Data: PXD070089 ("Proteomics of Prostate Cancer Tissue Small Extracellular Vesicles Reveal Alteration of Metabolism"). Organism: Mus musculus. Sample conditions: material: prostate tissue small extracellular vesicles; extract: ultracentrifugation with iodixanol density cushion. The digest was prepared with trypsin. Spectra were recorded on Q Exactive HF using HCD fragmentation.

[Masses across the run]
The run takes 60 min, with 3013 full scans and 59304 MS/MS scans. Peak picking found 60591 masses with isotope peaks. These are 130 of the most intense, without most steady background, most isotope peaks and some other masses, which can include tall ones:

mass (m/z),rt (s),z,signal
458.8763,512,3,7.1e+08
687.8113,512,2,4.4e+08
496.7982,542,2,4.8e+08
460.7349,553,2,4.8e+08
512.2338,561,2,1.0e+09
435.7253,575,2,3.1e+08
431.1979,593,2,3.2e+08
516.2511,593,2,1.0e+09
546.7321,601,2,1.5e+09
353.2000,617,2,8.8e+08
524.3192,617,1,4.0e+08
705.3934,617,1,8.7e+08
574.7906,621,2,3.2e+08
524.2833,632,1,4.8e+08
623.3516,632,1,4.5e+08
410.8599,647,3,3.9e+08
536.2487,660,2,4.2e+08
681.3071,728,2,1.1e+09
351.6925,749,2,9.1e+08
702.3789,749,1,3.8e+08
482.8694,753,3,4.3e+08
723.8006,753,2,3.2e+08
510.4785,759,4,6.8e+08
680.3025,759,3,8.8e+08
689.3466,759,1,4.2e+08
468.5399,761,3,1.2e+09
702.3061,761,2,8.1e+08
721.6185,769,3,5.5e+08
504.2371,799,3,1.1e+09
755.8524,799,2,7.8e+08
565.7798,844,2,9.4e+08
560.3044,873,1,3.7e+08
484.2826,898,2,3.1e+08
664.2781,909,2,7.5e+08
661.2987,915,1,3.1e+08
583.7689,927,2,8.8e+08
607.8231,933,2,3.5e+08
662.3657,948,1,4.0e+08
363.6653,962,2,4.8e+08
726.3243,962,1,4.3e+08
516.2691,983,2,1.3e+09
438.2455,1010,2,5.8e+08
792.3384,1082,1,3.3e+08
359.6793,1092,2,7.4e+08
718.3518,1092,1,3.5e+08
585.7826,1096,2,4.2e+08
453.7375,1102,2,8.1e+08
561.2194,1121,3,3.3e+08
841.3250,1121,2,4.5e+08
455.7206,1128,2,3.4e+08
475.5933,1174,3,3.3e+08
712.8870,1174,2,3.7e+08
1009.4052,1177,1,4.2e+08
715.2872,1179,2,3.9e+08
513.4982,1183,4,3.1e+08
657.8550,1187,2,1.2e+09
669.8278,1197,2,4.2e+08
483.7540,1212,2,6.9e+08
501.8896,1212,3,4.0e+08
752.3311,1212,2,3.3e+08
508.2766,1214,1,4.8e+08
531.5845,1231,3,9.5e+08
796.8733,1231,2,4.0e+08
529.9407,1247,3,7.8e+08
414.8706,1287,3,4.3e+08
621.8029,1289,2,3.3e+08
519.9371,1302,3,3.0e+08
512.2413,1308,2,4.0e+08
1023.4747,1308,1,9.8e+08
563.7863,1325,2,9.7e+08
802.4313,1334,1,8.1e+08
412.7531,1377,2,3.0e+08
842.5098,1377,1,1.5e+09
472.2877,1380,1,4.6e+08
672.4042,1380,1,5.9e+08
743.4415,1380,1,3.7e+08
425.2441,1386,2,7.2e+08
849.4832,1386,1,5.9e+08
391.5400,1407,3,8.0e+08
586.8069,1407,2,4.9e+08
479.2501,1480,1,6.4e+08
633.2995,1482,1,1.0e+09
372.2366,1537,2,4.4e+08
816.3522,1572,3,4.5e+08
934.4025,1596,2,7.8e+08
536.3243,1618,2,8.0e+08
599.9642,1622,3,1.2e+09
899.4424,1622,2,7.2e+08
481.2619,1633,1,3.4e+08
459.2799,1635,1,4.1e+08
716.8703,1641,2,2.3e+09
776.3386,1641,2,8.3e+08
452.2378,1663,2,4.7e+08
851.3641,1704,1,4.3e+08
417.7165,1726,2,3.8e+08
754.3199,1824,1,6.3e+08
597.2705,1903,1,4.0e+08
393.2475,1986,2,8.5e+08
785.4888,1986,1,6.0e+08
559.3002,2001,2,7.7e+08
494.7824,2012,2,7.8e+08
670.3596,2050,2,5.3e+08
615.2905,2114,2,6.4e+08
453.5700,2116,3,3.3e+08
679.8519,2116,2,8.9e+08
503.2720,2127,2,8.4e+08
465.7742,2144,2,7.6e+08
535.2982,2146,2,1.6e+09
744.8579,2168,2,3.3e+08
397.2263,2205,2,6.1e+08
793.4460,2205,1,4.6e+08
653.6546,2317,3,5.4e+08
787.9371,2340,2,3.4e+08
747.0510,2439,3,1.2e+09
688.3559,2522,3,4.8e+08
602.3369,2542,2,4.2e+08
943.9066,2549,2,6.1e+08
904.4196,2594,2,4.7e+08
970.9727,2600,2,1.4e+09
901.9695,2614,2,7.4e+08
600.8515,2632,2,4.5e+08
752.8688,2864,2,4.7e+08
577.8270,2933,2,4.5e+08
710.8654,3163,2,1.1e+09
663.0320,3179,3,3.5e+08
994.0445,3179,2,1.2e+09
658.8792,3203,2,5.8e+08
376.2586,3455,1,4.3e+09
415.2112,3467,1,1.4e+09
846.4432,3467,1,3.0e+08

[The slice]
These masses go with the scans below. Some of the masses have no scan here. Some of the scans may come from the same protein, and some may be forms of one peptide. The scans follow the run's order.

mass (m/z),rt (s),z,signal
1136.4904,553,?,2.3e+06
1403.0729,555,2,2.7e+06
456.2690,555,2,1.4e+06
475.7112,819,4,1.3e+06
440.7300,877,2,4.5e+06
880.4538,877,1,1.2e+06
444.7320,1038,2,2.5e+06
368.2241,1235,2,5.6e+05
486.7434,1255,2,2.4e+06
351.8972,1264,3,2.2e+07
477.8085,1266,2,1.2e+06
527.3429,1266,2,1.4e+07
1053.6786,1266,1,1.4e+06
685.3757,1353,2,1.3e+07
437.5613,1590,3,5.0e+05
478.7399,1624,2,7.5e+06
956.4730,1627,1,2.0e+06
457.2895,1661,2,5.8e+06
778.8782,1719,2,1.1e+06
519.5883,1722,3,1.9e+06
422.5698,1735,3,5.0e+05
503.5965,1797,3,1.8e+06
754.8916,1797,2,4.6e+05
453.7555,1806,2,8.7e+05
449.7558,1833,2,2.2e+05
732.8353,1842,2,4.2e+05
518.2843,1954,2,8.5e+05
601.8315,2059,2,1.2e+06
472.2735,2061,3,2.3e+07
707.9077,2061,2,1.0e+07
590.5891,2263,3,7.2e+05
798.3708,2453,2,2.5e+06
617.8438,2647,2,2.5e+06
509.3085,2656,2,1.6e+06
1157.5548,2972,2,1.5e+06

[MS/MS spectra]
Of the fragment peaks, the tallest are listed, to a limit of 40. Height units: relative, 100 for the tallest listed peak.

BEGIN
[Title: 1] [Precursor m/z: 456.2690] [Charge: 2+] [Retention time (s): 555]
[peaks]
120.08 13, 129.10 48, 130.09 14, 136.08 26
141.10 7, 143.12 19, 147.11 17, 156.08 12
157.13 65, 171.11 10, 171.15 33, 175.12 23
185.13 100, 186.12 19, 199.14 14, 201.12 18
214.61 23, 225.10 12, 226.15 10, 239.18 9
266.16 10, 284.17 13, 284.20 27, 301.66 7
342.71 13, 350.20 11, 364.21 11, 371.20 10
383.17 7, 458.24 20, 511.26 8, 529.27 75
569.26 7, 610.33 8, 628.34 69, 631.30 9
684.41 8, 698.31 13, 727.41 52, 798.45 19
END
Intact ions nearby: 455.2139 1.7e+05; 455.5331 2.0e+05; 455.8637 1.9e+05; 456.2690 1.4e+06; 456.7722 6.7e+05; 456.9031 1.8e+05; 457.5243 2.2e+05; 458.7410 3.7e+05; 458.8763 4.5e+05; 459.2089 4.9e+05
Matched peaks:
  147.11 y1 +K
  284.17 y2 +H
  371.20 y3 +S
  458.24 y4 +S
  529.27 y5 +A
  628.34 y6 +V
  727.41 y7 +V
  364.21 y7++
  798.45 y8 +A
  185.13 b2 +LA
  284.20 b3 +V
  129.10 y1-H2O
  130.09 y1-NH3
  266.16 y2-H2O
  511.26 y5-H2O
  610.33 y6-H2O
  157.13 a2
  143.12 int. AV-CO
  171.11 int. AV
  171.15 int. VV-CO
  199.14 int. VV
  225.10 int. SH
  383.17 int. ASSH
Leading candidate: LAVVASSHK
Confidence: 99%

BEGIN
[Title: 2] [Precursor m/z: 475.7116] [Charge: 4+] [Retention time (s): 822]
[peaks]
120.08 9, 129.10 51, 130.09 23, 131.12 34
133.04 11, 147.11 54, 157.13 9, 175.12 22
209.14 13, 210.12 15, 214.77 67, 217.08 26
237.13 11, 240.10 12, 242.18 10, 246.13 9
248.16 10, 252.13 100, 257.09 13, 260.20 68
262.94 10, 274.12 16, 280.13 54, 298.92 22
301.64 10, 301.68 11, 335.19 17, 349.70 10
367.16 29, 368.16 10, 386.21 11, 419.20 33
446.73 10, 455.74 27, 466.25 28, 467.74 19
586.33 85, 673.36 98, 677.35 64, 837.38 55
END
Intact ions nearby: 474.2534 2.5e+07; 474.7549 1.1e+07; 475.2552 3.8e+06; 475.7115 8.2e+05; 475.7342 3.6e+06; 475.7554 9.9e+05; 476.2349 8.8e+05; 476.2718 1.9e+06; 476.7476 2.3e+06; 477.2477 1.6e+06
Matched peaks: no ion series assigned
Leading candidate: unknown

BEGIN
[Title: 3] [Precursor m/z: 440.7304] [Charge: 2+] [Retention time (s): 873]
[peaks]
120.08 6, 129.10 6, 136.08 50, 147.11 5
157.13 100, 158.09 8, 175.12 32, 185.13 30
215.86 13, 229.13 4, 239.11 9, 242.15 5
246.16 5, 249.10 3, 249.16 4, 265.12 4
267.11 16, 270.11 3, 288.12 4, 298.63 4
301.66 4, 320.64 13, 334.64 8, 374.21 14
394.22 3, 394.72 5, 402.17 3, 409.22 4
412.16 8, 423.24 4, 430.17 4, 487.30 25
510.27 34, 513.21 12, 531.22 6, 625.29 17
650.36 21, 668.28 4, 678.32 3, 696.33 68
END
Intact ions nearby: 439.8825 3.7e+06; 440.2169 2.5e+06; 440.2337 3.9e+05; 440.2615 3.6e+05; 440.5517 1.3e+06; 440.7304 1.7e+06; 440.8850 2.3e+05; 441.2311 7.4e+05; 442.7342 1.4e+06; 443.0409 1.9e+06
Matched peaks:
  175.12 y1 +R
  409.22 y3 +AY
  510.27 y4 +T
  625.29 y5 +D
  696.33 y6 +A
  185.13 b2 +AI
  158.09 y1-NH3
  678.32 y6-H2O
  157.13 a2
  270.11 int. ADT-H2O
  288.12 int. ADT
  136.08 imm. Y
Leading candidate: AIADTAYR
Confidence: 98%

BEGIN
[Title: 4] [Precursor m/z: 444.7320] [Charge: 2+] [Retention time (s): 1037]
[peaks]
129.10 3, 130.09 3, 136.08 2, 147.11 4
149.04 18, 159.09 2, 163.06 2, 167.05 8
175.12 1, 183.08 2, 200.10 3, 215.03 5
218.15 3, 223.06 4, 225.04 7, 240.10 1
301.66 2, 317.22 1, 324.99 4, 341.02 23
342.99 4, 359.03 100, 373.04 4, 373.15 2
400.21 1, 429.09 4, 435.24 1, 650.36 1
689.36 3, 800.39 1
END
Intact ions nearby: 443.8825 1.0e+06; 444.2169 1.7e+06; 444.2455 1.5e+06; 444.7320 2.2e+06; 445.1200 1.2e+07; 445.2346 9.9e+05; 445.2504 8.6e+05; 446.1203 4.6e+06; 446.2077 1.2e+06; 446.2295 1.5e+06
Matched peaks:
  147.11 y1 +K
  218.15 y2 +A
  317.22 y3 +V
  689.36 y6 +ADW
  200.10 b2 +AQ
  129.10 y1-H2O
  130.09 y1-NH3
  800.39 y7-NH3
  400.21 y7-H2O++
  183.08 b2-NH3
  159.09 imm. W
Leading candidate: AQADWVAK
Confidence: 80%

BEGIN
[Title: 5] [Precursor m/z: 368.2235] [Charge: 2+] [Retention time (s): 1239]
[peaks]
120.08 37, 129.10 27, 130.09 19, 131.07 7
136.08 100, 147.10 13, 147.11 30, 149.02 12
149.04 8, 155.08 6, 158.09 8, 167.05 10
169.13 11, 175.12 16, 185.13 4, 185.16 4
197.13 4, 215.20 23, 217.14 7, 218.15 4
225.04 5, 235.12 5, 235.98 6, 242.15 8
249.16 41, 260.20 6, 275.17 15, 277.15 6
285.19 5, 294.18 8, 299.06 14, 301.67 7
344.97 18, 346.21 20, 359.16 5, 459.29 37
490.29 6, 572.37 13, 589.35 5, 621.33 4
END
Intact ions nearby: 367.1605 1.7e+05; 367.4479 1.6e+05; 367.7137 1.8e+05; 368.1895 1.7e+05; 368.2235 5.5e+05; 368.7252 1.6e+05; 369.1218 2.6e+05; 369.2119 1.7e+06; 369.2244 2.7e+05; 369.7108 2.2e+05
Matched peaks:
  147.11 y1 +K
  218.15 y2 +A
  275.17 y3 +G
  346.21 y4 +A
  459.29 y5 +L
  572.37 y6 +L
  277.15 b2 +YL
  129.10 y1-H2O
  130.09 y1-NH3
  249.16 a2
  185.13 int. LA
  242.15 int. LAG
  136.08 imm. Y
Leading candidate: YLLAGAK
Confidence: 99%

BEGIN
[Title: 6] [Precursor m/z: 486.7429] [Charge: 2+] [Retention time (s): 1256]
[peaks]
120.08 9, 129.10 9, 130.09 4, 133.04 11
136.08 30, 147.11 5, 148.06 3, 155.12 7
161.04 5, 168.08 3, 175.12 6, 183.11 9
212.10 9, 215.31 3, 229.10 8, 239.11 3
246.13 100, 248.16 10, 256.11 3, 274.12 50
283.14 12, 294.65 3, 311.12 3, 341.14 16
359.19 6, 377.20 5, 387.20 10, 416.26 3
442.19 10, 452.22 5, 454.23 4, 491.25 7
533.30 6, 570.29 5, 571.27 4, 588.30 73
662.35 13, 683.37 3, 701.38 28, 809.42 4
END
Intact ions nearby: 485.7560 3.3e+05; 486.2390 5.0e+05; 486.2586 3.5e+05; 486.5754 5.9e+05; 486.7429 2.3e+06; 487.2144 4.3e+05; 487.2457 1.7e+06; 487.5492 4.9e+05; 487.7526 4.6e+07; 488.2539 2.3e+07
Matched peaks:
  175.12 y1 +R
  533.30 y5
  662.35 y6 +E
  809.42 y7 +F
  283.14 a2
  120.08 imm. F
  136.08 imm. Y
Leading candidate: YFETAVSR
Confidence: 80%

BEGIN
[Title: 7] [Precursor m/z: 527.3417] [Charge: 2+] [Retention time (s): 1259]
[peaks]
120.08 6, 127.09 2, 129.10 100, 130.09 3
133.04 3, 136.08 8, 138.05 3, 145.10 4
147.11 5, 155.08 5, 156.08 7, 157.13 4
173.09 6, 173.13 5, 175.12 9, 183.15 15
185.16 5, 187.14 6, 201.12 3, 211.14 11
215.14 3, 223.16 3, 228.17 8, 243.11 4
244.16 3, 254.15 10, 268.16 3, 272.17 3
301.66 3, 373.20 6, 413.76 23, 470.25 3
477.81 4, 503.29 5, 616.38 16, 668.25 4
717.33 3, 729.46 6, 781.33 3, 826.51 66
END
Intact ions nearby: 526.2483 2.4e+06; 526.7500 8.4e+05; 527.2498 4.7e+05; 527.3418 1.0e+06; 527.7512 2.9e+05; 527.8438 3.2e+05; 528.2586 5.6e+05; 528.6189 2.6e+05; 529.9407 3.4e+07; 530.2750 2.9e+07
Matched peaks:
  175.12 y1 +R
  503.29 y4 +QVT
  616.38 y5 +L
  729.46 y6 +L
  826.51 y7 +P
  413.76 y7++
  477.81 y8++ +K
  228.17 b2 +VK
  211.14 b2-NH3
Leading candidate: VKPLLQVTR
Confidence: 99%

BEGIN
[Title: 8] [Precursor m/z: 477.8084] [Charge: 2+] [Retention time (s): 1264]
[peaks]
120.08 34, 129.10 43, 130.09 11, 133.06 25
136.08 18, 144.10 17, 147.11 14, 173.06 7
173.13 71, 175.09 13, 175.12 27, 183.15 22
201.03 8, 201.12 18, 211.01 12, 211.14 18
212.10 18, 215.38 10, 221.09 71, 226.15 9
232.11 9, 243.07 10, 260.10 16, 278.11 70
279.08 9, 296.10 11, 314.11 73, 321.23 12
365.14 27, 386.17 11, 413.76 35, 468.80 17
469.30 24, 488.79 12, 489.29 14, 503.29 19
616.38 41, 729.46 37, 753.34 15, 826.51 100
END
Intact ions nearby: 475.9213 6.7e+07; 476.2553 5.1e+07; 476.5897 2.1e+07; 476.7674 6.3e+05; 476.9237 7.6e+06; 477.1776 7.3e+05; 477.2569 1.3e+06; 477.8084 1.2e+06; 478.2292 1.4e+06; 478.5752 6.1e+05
Relative to scan 7, this peptide measures about 99.07 Da lighter. The two peak together, so the shorter may have broken off the longer in the ion source. Recurring here: that scan's y1, y4, y5, y6, y7 and y7++.
Matched peaks:
  175.12 y1 +R
  503.29 y4 +QVT
  616.38 y5 +L
  729.46 y6 +L
  826.51 y7 +P
  413.76 y7++
  226.15 b2 +KP
  321.23 b3-H2O
  468.80 p-H2O++
  469.30 p-NH3++
Leading candidate: KPLLQVTR
Confidence: 99%

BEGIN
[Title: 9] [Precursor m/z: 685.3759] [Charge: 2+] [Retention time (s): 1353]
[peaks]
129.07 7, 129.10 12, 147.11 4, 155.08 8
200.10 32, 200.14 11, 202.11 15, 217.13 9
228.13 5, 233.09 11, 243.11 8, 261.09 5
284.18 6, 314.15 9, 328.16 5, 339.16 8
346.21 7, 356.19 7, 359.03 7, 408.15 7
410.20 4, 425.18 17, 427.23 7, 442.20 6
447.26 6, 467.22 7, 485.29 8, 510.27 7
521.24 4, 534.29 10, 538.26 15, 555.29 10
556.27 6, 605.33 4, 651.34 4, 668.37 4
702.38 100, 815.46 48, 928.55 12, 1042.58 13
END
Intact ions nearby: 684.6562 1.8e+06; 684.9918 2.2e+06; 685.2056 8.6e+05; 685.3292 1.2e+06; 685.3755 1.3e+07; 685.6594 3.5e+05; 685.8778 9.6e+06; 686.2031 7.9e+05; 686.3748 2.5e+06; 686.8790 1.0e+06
Matched peaks:
  147.11 y1 +K
  346.21 y4 +GAA
  447.26 y5 +T
  534.29 y6 +S
  605.33 y7 +A
  702.38 y8 +P
  815.46 y9 +I
  928.55 y10 +I
  1042.58 y11 +N
  129.07 b2 +GA
  200.10 b3 +A
  328.16 b4 +Q
  442.20 b5 +N
  555.29 b6 +I
  668.37 b7 +I
  129.10 y1-H2O
  200.14 y2-H2O
  425.18 b5-NH3
  538.26 b6-NH3
  651.34 b7-NH3
  228.13 int. NI
  243.11 int. QN
  314.15 int. AQN
  356.19 int. QNI
  427.23 int. AQNI
Leading candidate: GAAQNIIPASTGAAK
Confidence: 99%

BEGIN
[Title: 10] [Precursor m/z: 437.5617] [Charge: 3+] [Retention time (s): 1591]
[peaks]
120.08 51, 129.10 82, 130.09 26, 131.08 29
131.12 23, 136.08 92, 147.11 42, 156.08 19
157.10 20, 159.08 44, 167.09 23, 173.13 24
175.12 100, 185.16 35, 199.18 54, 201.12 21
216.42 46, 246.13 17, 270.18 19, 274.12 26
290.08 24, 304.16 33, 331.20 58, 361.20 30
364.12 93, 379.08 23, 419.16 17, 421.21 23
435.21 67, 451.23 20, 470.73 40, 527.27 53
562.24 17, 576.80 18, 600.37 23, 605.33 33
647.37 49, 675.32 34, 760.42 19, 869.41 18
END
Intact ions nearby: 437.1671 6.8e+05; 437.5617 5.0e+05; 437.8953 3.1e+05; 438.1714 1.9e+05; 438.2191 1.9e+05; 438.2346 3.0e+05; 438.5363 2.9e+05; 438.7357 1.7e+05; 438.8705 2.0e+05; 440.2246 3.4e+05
Matched peaks:
  175.12 y1 +R
  304.16 y2 +E
  562.24 y4 +EE
  675.32 y5 +L
  869.41 y6 +H[Carbamidomethyl]
  435.21 y6++
  470.73 y7++ +A
  527.27 y8++ +L
  576.80 y9++ +V
  159.08 b2 +TG
  131.08 a2
  270.18 int. GVL
Leading candidate: TGVLAH[Carbamidomethyl]LEEER
Confidence: 75%

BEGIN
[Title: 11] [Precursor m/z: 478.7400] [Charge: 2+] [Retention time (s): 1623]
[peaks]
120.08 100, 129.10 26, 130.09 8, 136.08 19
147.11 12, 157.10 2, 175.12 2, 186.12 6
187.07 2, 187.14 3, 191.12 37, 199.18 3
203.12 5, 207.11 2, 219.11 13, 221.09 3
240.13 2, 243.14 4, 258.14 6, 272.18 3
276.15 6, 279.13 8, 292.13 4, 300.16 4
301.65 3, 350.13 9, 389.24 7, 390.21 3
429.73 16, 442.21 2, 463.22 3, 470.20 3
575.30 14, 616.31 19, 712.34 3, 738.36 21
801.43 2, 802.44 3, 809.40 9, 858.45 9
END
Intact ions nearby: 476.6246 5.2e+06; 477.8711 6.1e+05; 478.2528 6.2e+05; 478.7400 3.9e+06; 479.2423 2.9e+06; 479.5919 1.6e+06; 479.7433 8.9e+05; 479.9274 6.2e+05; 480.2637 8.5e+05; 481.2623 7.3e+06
Matched peaks:
  147.11 y1 +K
  276.15 y2 +E
  389.24 y3 +L
  575.30 y5 +GE
  738.36 y6 +Y
  809.40 y7 +A
  219.11 b2 +FA
  129.10 y1-H2O
  130.09 y1-NH3
  258.14 y2-H2O
  191.12 a2
  187.07 int. GE
  221.09 int. YG
  292.13 int. AYG
  300.16 int. GEL
  350.13 int. YGE
  463.22 int. YGEL
  120.08 imm. F
  136.08 imm. Y
Leading candidate: FAYGELEK
Confidence: 99%

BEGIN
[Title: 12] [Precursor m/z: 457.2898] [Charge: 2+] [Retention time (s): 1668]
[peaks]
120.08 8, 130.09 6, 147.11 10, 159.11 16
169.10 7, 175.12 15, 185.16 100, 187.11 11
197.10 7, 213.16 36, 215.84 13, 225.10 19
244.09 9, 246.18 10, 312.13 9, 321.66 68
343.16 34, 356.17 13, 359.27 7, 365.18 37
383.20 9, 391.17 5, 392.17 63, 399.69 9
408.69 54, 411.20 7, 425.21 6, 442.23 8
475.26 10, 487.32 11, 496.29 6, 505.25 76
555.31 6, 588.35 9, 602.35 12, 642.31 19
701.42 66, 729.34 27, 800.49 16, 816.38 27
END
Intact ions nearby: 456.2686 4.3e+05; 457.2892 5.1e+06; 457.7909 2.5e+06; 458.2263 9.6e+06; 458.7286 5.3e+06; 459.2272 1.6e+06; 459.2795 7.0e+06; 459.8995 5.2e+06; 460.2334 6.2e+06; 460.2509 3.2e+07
Matched peaks:
  147.11 y1 +K
  246.18 y2 +V
  359.27 y3 +I
  487.32 y4 +Q
  602.35 y5 +D
  701.42 y6 +V
  800.49 y7 +V
  213.16 b2 +IV
  555.31 b5 +VDQ
  130.09 y1-NH3
  185.16 a2
  343.16 int. VDQ
  442.23 int. VVDQ
Leading candidate: IVVDQIVK
Confidence: 99%

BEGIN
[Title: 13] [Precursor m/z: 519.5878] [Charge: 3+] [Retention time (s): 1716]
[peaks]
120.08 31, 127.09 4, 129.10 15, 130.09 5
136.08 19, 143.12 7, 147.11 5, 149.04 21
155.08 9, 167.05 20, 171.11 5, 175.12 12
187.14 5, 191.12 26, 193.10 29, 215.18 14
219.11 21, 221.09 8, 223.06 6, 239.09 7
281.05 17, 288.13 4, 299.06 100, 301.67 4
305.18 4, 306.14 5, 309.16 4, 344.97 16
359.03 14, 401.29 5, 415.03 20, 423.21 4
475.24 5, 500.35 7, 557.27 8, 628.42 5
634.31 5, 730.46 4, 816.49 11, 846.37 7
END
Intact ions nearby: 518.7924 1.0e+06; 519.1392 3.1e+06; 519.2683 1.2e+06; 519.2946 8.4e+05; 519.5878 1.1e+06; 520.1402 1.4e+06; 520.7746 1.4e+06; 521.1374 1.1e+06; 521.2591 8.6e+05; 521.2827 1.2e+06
Matched peaks:
  147.11 y1 +K
  309.16 y5++
  846.37 y8 +GGD
  557.27 y11++ +PGL
  634.31 y13++ +PG
  423.21 y13+++
  219.11 b2 +AF
  129.10 y1-H2O
  130.09 y1-NH3
  191.12 a2
  120.08 imm. F
Leading candidate: AFAPGPGLGGDAHFDK
Confidence: 90%

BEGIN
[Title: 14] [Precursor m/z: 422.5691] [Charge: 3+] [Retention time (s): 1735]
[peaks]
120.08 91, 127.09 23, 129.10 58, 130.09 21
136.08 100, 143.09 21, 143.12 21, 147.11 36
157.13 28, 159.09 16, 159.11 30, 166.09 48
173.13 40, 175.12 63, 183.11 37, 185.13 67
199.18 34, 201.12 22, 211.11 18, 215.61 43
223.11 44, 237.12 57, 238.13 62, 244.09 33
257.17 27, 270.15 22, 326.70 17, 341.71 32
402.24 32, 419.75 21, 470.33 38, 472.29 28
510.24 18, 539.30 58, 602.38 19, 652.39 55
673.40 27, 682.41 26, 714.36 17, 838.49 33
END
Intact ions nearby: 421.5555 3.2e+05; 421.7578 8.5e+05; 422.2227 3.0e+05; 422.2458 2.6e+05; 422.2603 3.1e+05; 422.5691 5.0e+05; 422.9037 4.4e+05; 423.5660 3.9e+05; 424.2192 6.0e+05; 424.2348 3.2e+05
Matched peaks:
  175.12 y1 +R
  402.24 y3 +NL
  539.30 y4 +H
  270.15 y4++
  652.39 y5 +L
  326.70 y5++
  838.49 y7 +SV
  419.75 y7++
  211.11 b2-NH3
Leading candidate: LNEASVLHNLR
Confidence: 99%

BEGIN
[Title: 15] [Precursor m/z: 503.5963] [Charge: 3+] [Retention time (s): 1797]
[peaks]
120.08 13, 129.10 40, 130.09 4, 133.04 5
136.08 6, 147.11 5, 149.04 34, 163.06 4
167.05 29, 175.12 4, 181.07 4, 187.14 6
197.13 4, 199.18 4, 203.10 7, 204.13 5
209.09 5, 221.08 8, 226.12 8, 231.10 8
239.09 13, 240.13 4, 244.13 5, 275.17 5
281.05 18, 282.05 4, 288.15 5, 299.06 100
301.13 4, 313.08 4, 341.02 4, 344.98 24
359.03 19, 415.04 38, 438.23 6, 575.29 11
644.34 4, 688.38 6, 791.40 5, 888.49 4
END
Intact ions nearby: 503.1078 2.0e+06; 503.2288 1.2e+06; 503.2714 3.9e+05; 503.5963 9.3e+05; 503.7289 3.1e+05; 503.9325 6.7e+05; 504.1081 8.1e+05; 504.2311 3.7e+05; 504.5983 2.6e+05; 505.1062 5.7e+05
Matched peaks:
  147.11 y1 +K
  204.13 y2 +G
  275.17 y3 +A
  438.23 y4 +Y
  575.29 y5 +H
  288.15 y5++
  688.38 y6 +I
  888.49 y8 +SI
  244.13 b2 +DK
  129.10 y1-H2O
  130.09 y1-NH3
  226.12 b2-H2O
  120.08 imm. F
  136.08 imm. Y
Leading candidate: DKTEFSIIHYAGK
Confidence: 99%

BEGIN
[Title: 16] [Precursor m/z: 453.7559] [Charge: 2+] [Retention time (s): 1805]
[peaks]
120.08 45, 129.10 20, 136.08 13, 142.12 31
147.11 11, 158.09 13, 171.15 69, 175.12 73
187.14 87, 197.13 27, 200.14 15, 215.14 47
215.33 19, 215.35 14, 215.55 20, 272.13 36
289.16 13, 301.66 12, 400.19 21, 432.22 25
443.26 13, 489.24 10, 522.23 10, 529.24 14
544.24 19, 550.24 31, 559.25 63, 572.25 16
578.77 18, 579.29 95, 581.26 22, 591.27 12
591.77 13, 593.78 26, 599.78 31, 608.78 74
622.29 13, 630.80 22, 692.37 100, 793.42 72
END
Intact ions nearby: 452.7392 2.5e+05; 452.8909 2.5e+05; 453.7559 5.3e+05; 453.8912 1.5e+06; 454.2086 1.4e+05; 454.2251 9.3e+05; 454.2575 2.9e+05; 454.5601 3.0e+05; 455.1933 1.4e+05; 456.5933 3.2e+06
Matched peaks:
  175.12 y1 +R
  432.22 y3 +QE
  579.29 y4 +F
  692.37 y5 +I
  793.42 y6 +T
  215.14 b2 +IT
  158.09 y1-NH3
  197.13 b2-H2O
  187.14 a2
  120.08 imm. F
Leading candidate: ITIFQER
Confidence: 99%

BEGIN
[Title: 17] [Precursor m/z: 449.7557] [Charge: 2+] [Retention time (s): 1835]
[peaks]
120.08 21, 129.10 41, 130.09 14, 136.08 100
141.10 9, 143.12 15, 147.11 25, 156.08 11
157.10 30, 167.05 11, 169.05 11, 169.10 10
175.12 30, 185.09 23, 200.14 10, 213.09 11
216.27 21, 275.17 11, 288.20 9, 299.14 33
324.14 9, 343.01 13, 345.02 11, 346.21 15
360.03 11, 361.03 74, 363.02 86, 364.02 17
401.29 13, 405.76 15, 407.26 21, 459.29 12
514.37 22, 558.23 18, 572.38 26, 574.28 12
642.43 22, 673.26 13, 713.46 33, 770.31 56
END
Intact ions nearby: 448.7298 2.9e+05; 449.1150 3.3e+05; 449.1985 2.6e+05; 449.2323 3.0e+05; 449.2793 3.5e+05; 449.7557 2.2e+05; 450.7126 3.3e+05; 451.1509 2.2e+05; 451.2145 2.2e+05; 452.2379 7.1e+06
Compared with scan 5, this peptide measures about 163.06 Da heavier. Recurring here: scan 5's y1, y3, y4, y5 and y6.
Matched peaks:
  147.11 y1 +K
  275.17 y3 +GA
  346.21 y4 +A
  459.29 y5 +L
  572.38 y6 +L
  129.10 y1-H2O
  130.09 y1-NH3
  200.14 y2-H2O
  299.14 a2
  136.08 imm. Y
Leading candidate: YYLLAGAK
Confidence: 95%

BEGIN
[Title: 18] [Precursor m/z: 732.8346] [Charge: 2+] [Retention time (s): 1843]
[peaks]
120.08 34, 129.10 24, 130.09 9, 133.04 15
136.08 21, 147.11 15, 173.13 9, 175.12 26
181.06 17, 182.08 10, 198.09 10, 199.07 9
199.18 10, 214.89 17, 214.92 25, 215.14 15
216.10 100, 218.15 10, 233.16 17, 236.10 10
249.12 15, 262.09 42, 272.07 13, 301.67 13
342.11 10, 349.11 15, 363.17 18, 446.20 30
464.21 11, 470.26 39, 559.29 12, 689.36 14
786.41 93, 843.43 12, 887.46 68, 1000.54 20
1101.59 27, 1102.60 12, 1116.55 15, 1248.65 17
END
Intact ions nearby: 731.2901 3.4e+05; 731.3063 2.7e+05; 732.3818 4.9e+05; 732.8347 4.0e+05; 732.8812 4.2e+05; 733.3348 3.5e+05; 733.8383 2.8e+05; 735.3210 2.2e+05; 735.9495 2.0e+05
Matched peaks:
  147.11 y1 +K
  218.15 y2 +A
  689.36 y6
  1116.55 y10
  262.09 b2 +M[Oxidation]N
  349.11 b3 +S
  129.10 y1-H2O
  130.09 y1-NH3
  198.09 b2-CH4SO
Leading candidate: M[Oxidation]NSPMAQADWVAK
Confidence: 85%

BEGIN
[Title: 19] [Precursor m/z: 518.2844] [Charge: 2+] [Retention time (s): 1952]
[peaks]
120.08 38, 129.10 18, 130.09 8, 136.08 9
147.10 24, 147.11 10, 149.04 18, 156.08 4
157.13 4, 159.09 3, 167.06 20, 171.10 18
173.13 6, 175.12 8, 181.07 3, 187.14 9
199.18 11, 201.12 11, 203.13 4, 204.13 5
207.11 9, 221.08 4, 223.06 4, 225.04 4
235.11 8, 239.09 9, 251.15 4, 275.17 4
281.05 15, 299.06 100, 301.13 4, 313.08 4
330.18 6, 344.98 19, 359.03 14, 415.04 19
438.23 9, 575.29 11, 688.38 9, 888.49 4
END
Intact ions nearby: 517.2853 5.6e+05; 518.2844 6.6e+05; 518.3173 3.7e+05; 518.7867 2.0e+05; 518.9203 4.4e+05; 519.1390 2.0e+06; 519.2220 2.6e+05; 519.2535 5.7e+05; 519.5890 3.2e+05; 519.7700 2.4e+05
Against scan 15, this peptide measures about 473.21 Da lighter. The peaks in common include that scan's y1, y2, y3, y4, y5, y6 and y8.
Matched peaks:
  147.11 y1 +K
  204.13 y2 +G
  275.17 y3 +A
  438.23 y4 +Y
  575.29 y5 +H
  688.38 y6 +I
  888.49 y8 +SI
  235.11 b2 +FS
  129.10 y1-H2O
  130.09 y1-NH3
  330.18 b3-H2O
  207.11 a2
  120.08 imm. F
  136.08 imm. Y
Leading candidate: FSIIHYAGK
Confidence: 99%

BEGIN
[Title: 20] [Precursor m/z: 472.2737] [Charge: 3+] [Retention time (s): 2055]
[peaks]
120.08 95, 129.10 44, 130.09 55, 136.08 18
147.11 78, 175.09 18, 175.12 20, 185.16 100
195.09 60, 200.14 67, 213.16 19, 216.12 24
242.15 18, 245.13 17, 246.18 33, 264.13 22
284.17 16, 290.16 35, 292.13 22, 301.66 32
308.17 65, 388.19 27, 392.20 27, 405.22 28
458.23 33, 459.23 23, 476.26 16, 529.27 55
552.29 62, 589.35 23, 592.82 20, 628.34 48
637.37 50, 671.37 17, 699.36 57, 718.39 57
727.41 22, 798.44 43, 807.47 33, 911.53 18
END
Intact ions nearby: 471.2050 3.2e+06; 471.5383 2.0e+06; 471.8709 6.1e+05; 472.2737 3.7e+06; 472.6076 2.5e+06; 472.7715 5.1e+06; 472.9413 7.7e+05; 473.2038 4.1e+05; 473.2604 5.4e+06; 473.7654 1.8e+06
Compared with scan 1, this peptide measures about 503.28 Da heavier. Shared peaks include that scan's y1, y2, y4, y5, y6, y7 and y8.
Matched peaks:
  147.11 y1 +K
  284.17 y2 +H
  458.23 y4 +SS
  529.27 y5 +A
  628.34 y6 +V
  727.41 y7 +V
  798.44 y8 +A
  911.53 y9 +L
  213.16 b2 +VI
  129.10 y1-H2O
  130.09 y1-NH3
  592.82 y11-H2O++
  671.37 b6-NH3
  185.16 a2
  136.08 imm. Y
Leading candidate: VIQYLAVVASSHK
Confidence: 99%

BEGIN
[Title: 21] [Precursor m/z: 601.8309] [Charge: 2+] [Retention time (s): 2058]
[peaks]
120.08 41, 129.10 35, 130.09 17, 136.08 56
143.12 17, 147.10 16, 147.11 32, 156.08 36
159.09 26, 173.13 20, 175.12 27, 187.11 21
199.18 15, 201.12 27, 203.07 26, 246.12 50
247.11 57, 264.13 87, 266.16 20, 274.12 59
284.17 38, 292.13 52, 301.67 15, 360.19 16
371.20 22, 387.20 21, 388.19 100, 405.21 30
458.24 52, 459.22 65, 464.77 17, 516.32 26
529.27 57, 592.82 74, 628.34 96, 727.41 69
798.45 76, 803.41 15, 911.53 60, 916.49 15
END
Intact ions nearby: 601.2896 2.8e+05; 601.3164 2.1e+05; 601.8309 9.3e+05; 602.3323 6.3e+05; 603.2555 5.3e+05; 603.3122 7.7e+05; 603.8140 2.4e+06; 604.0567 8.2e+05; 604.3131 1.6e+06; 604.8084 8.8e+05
Against scan 20, the neutral mass is about 212.15 Da lighter. Recurring here: that scan's y1, y2, y4, y5, y6, y7, y8 and y9.
Matched peaks:
  147.11 y1 +K
  284.17 y2 +H
  371.20 y3 +S
  458.24 y4 +S
  529.27 y5 +A
  628.34 y6 +V
  727.41 y7 +V
  798.45 y8 +A
  911.53 y9 +L
  292.13 b2 +QY
  405.21 b3 +L
  129.10 y1-H2O
  130.09 y1-NH3
  266.16 y2-H2O
  274.12 b2-H2O
  387.20 b3-H2O
  388.19 b3-NH3
  459.22 b4-NH3
  264.13 a2
  592.82 p-H2O++
  136.08 imm. Y
Leading candidate: QYLAVVASSHK
Confidence: 99%

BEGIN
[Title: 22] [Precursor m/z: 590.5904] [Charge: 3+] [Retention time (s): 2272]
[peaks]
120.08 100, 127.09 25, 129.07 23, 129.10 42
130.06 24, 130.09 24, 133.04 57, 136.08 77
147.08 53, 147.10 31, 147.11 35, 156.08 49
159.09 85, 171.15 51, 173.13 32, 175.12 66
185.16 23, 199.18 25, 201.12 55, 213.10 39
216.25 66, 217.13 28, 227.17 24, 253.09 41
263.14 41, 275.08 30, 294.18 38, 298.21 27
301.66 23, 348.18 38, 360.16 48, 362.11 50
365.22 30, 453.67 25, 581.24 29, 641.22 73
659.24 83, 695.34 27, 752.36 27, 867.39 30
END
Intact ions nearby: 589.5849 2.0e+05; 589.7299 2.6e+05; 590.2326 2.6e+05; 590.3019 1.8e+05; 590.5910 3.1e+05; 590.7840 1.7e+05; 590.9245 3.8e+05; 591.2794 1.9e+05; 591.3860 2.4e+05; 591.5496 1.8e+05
Matched peaks:
  156.08 y1 +H
  213.10 y2 +G
  695.34 y7
  348.18 y7++
  752.36 y8 +G
  867.39 y9 +D
  253.09 b2 +DH
  659.24 b6
  641.22 b6-H2O
  360.16 int. PFD
  120.08 imm. F
Leading candidate: DHGDSFPFDGPGNTLGH
Confidence: 90%

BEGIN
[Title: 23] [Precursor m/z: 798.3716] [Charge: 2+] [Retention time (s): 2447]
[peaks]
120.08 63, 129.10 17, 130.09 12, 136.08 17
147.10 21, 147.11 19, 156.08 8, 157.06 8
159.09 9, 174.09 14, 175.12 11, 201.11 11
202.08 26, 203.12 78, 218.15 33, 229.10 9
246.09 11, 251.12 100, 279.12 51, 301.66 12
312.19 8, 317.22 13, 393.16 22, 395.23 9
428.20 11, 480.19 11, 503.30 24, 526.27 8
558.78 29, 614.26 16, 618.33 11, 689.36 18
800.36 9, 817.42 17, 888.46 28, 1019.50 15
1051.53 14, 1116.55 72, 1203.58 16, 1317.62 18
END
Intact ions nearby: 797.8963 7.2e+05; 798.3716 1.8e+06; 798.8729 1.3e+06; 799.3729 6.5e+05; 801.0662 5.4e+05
Compared with scan 18, this peptide measures about 131.07 Da heavier. The peaks in common include scan 18's y1, y2, y6 and y10. Shifted by that mass: that scan's b2 to 393.16 (b3 here), b3 to 480.19 (b4 here).
Matched peaks:
  147.11 y1 +K
  218.15 y2 +A
  317.22 y3 +V
  503.30 y4 +W
  618.33 y5 +D
  689.36 y6 +A
  817.42 y7 +Q
  888.46 y8 +A
  1019.50 y9 +M
  1116.55 y10 +P
  558.78 y10++
  1203.58 y11 +S
  1317.62 y12 +N
  279.12 b2 +FM
  393.16 b3 +N
  480.19 b4 +S
  129.10 y1-H2O
  130.09 y1-NH3
  251.12 a2
  174.09 int. NS-CO
  201.11 int. PM-CO
  202.08 int. NS
  229.10 int. PM
  246.09 int. MN
  428.20 int. PMAQ
  614.26 int. PMAQAD
  120.08 imm. F
  159.09 imm. W
Leading candidate: FMNSPMAQADWVAK
Confidence: 99%

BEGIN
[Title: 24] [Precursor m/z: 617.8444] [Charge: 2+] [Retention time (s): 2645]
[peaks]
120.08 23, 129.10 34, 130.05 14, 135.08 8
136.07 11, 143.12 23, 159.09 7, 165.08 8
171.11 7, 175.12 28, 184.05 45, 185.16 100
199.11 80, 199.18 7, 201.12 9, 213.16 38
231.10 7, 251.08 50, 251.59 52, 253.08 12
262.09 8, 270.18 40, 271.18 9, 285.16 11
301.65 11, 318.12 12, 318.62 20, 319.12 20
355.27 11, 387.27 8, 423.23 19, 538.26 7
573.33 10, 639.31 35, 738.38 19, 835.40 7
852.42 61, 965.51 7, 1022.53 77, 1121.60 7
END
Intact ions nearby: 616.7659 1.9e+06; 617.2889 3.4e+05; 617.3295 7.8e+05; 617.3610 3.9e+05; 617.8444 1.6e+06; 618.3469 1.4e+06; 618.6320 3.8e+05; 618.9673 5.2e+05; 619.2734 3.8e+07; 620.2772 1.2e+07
Matched peaks:
  175.12 y1 +R
  423.23 y3 +FT
  538.26 y4 +D
  639.31 y5 +T
  738.38 y6 +V
  852.42 y7 +N
  965.51 y8 +I
  1022.53 y9 +G
  1121.60 y10 +V
  213.16 b2 +LV
  270.18 b3 +G
  835.40 y7-NH3
  185.16 a2
  143.12 int. GI-CO
  171.11 int. GI
  201.12 int. VT
  285.16 int. GIN
  120.08 imm. F
Leading candidate: LVGINVTDFTR
Confidence: 99%

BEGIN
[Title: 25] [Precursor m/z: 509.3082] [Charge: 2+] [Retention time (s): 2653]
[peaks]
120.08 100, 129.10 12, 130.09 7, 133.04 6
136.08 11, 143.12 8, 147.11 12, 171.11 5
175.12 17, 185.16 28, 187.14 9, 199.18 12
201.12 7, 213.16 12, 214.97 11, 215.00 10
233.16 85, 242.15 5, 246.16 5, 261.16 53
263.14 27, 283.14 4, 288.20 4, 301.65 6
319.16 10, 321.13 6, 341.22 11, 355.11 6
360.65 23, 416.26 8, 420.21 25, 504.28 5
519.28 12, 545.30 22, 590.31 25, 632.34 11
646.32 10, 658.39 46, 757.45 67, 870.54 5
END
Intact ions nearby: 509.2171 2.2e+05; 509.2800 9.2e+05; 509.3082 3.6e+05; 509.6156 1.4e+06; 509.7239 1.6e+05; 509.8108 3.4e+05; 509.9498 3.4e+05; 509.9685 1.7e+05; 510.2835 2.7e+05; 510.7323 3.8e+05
Matched peaks:
  175.12 y1 +R
  288.20 y2 +L
  416.26 y3 +Q
  545.30 y4 +E
  658.39 y5 +L
  757.45 y6 +V
  870.54 y7 +L
  261.16 b2 +FL
  233.16 a2
  185.16 int. LV-CO
  213.16 int. LV
  242.15 int. QL
  120.08 imm. F
Leading candidate: FLVLEQLR
Confidence: 99%

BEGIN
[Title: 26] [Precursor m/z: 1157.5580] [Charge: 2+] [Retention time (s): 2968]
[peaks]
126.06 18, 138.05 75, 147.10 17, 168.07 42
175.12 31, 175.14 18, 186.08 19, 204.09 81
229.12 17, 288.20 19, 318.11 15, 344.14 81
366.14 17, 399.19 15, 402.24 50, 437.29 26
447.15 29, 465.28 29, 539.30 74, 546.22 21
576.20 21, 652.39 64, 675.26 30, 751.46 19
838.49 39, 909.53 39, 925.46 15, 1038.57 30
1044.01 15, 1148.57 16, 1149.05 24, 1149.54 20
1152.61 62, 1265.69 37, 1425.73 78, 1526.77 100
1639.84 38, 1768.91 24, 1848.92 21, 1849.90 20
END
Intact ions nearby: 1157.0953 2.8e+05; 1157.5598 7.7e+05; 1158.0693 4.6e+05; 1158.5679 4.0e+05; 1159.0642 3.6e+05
Against scan 14, this peptide measures about 1048.42 Da heavier. The peaks in common include scan 14's y1, y3, y4, y5 and y7.
Matched peaks:
  175.12 y1 +R
  288.20 y2 +L
  402.24 y3 +N
  539.30 y4 +H
  652.39 y5 +L
  751.46 y6 +V
  838.49 y7 +S
  909.53 y8 +A
  1038.57 y9 +E
  1152.61 y10 +N
  1265.69 y11 +L
  1425.73 y12 +C[Carbamidomethyl]
  1526.77 y13 +T
  1639.84 y14 +L
  1768.91 y15 +E
  229.12 b2 +VE
  344.14 b3 +D
  546.22 b5 +MA
  675.26 b6 +E
  1149.05 p-NH3++
  318.11 int. DMA
  447.15 int. EDMA
Leading candidate: VEDMAELTC[Carbamidomethyl]LNEASVLHNLR
Confidence: 99%

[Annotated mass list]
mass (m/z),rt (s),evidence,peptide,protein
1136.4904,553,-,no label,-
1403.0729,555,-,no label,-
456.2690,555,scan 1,LAVVASSHK,Myh11
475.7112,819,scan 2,no label,-
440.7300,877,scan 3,AIADTAYR,Myh11
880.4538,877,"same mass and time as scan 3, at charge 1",AIADTAYR,Myh11
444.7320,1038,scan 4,AQADWVAK (uncertain),"Myh11, if the peptide is right"
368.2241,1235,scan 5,YLLAGAK,Myh11
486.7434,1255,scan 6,YFETAVSR (uncertain),"H2-L (or a close relative), if the peptide is right"
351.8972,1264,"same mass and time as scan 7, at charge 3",VKPLLQVTR,Myh11 (or a close relative)
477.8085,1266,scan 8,KPLLQVTR,Myh11 (or a close relative)
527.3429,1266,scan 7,VKPLLQVTR,Myh11 (or a close relative)
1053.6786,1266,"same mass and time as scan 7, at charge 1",VKPLLQVTR,Myh11 (or a close relative)
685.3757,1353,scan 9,GAAQNIIPASTGAAK,Gapdh
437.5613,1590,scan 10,TGVLAH[Carbamidomethyl]LEEER (uncertain),"Myh11, if the peptide is right"
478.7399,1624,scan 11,FAYGELEK,a variant or close relative of Myh11
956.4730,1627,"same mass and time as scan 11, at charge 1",FAYGELEK,a variant or close relative of Myh11
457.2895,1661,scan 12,IVVDQIVK,Mmp7
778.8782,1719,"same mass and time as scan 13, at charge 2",AFAPGPGLGGDAHFDK,Mmp7
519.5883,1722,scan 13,AFAPGPGLGGDAHFDK,Mmp7
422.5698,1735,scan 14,LNEASVLHNLR,Myh11 (or a close relative)
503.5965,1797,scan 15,DKTEFSIIHYAGK,Myh11
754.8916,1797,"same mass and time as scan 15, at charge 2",DKTEFSIIHYAGK,Myh11
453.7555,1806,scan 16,ITIFQER,Gapdh
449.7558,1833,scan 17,YYLLAGAK,Myh11
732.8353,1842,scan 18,M[Oxidation]NSPMAQADWVAK,Myh11
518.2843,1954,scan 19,FSIIHYAGK,Myh11
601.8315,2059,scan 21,QYLAVVASSHK,Myh11
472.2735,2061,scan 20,VIQYLAVVASSHK,Myh11
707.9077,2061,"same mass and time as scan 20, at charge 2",VIQYLAVVASSHK,Myh11
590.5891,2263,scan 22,DHGDSFPFDGPGNTLGH,Mmp7
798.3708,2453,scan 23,FMNSPMAQADWVAK,Myh11
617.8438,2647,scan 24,LVGINVTDFTR,Myh11
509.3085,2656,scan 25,FLVLEQLR,Myh11
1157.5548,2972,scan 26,VEDMAELTC[Carbamidomethyl]LNEASVLHNLR,Myh11

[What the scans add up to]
- Scans 1, 3, 5, 7, 8, 11, 14, 15, 17, 18, 19, 20, 21, 23, 24, 25 and 26: 17 peptides of Myosin-11 (Myh11, O08638) or of its close relatives. Scans 4 and 10 may belong here too.
- Scans 9 and 16: 2 peptides of Glyceraldehyde-3-phosphate dehydrogenase (Gapdh, P16858). These scans cover residues 72-78 and 199-213 of its 333 residues.
- Scans 12, 13 and 22: 3 peptides of Matrilysin (Mmp7, Q10738). These scans cover residues 123-130 and 162-194 of its 264 residues.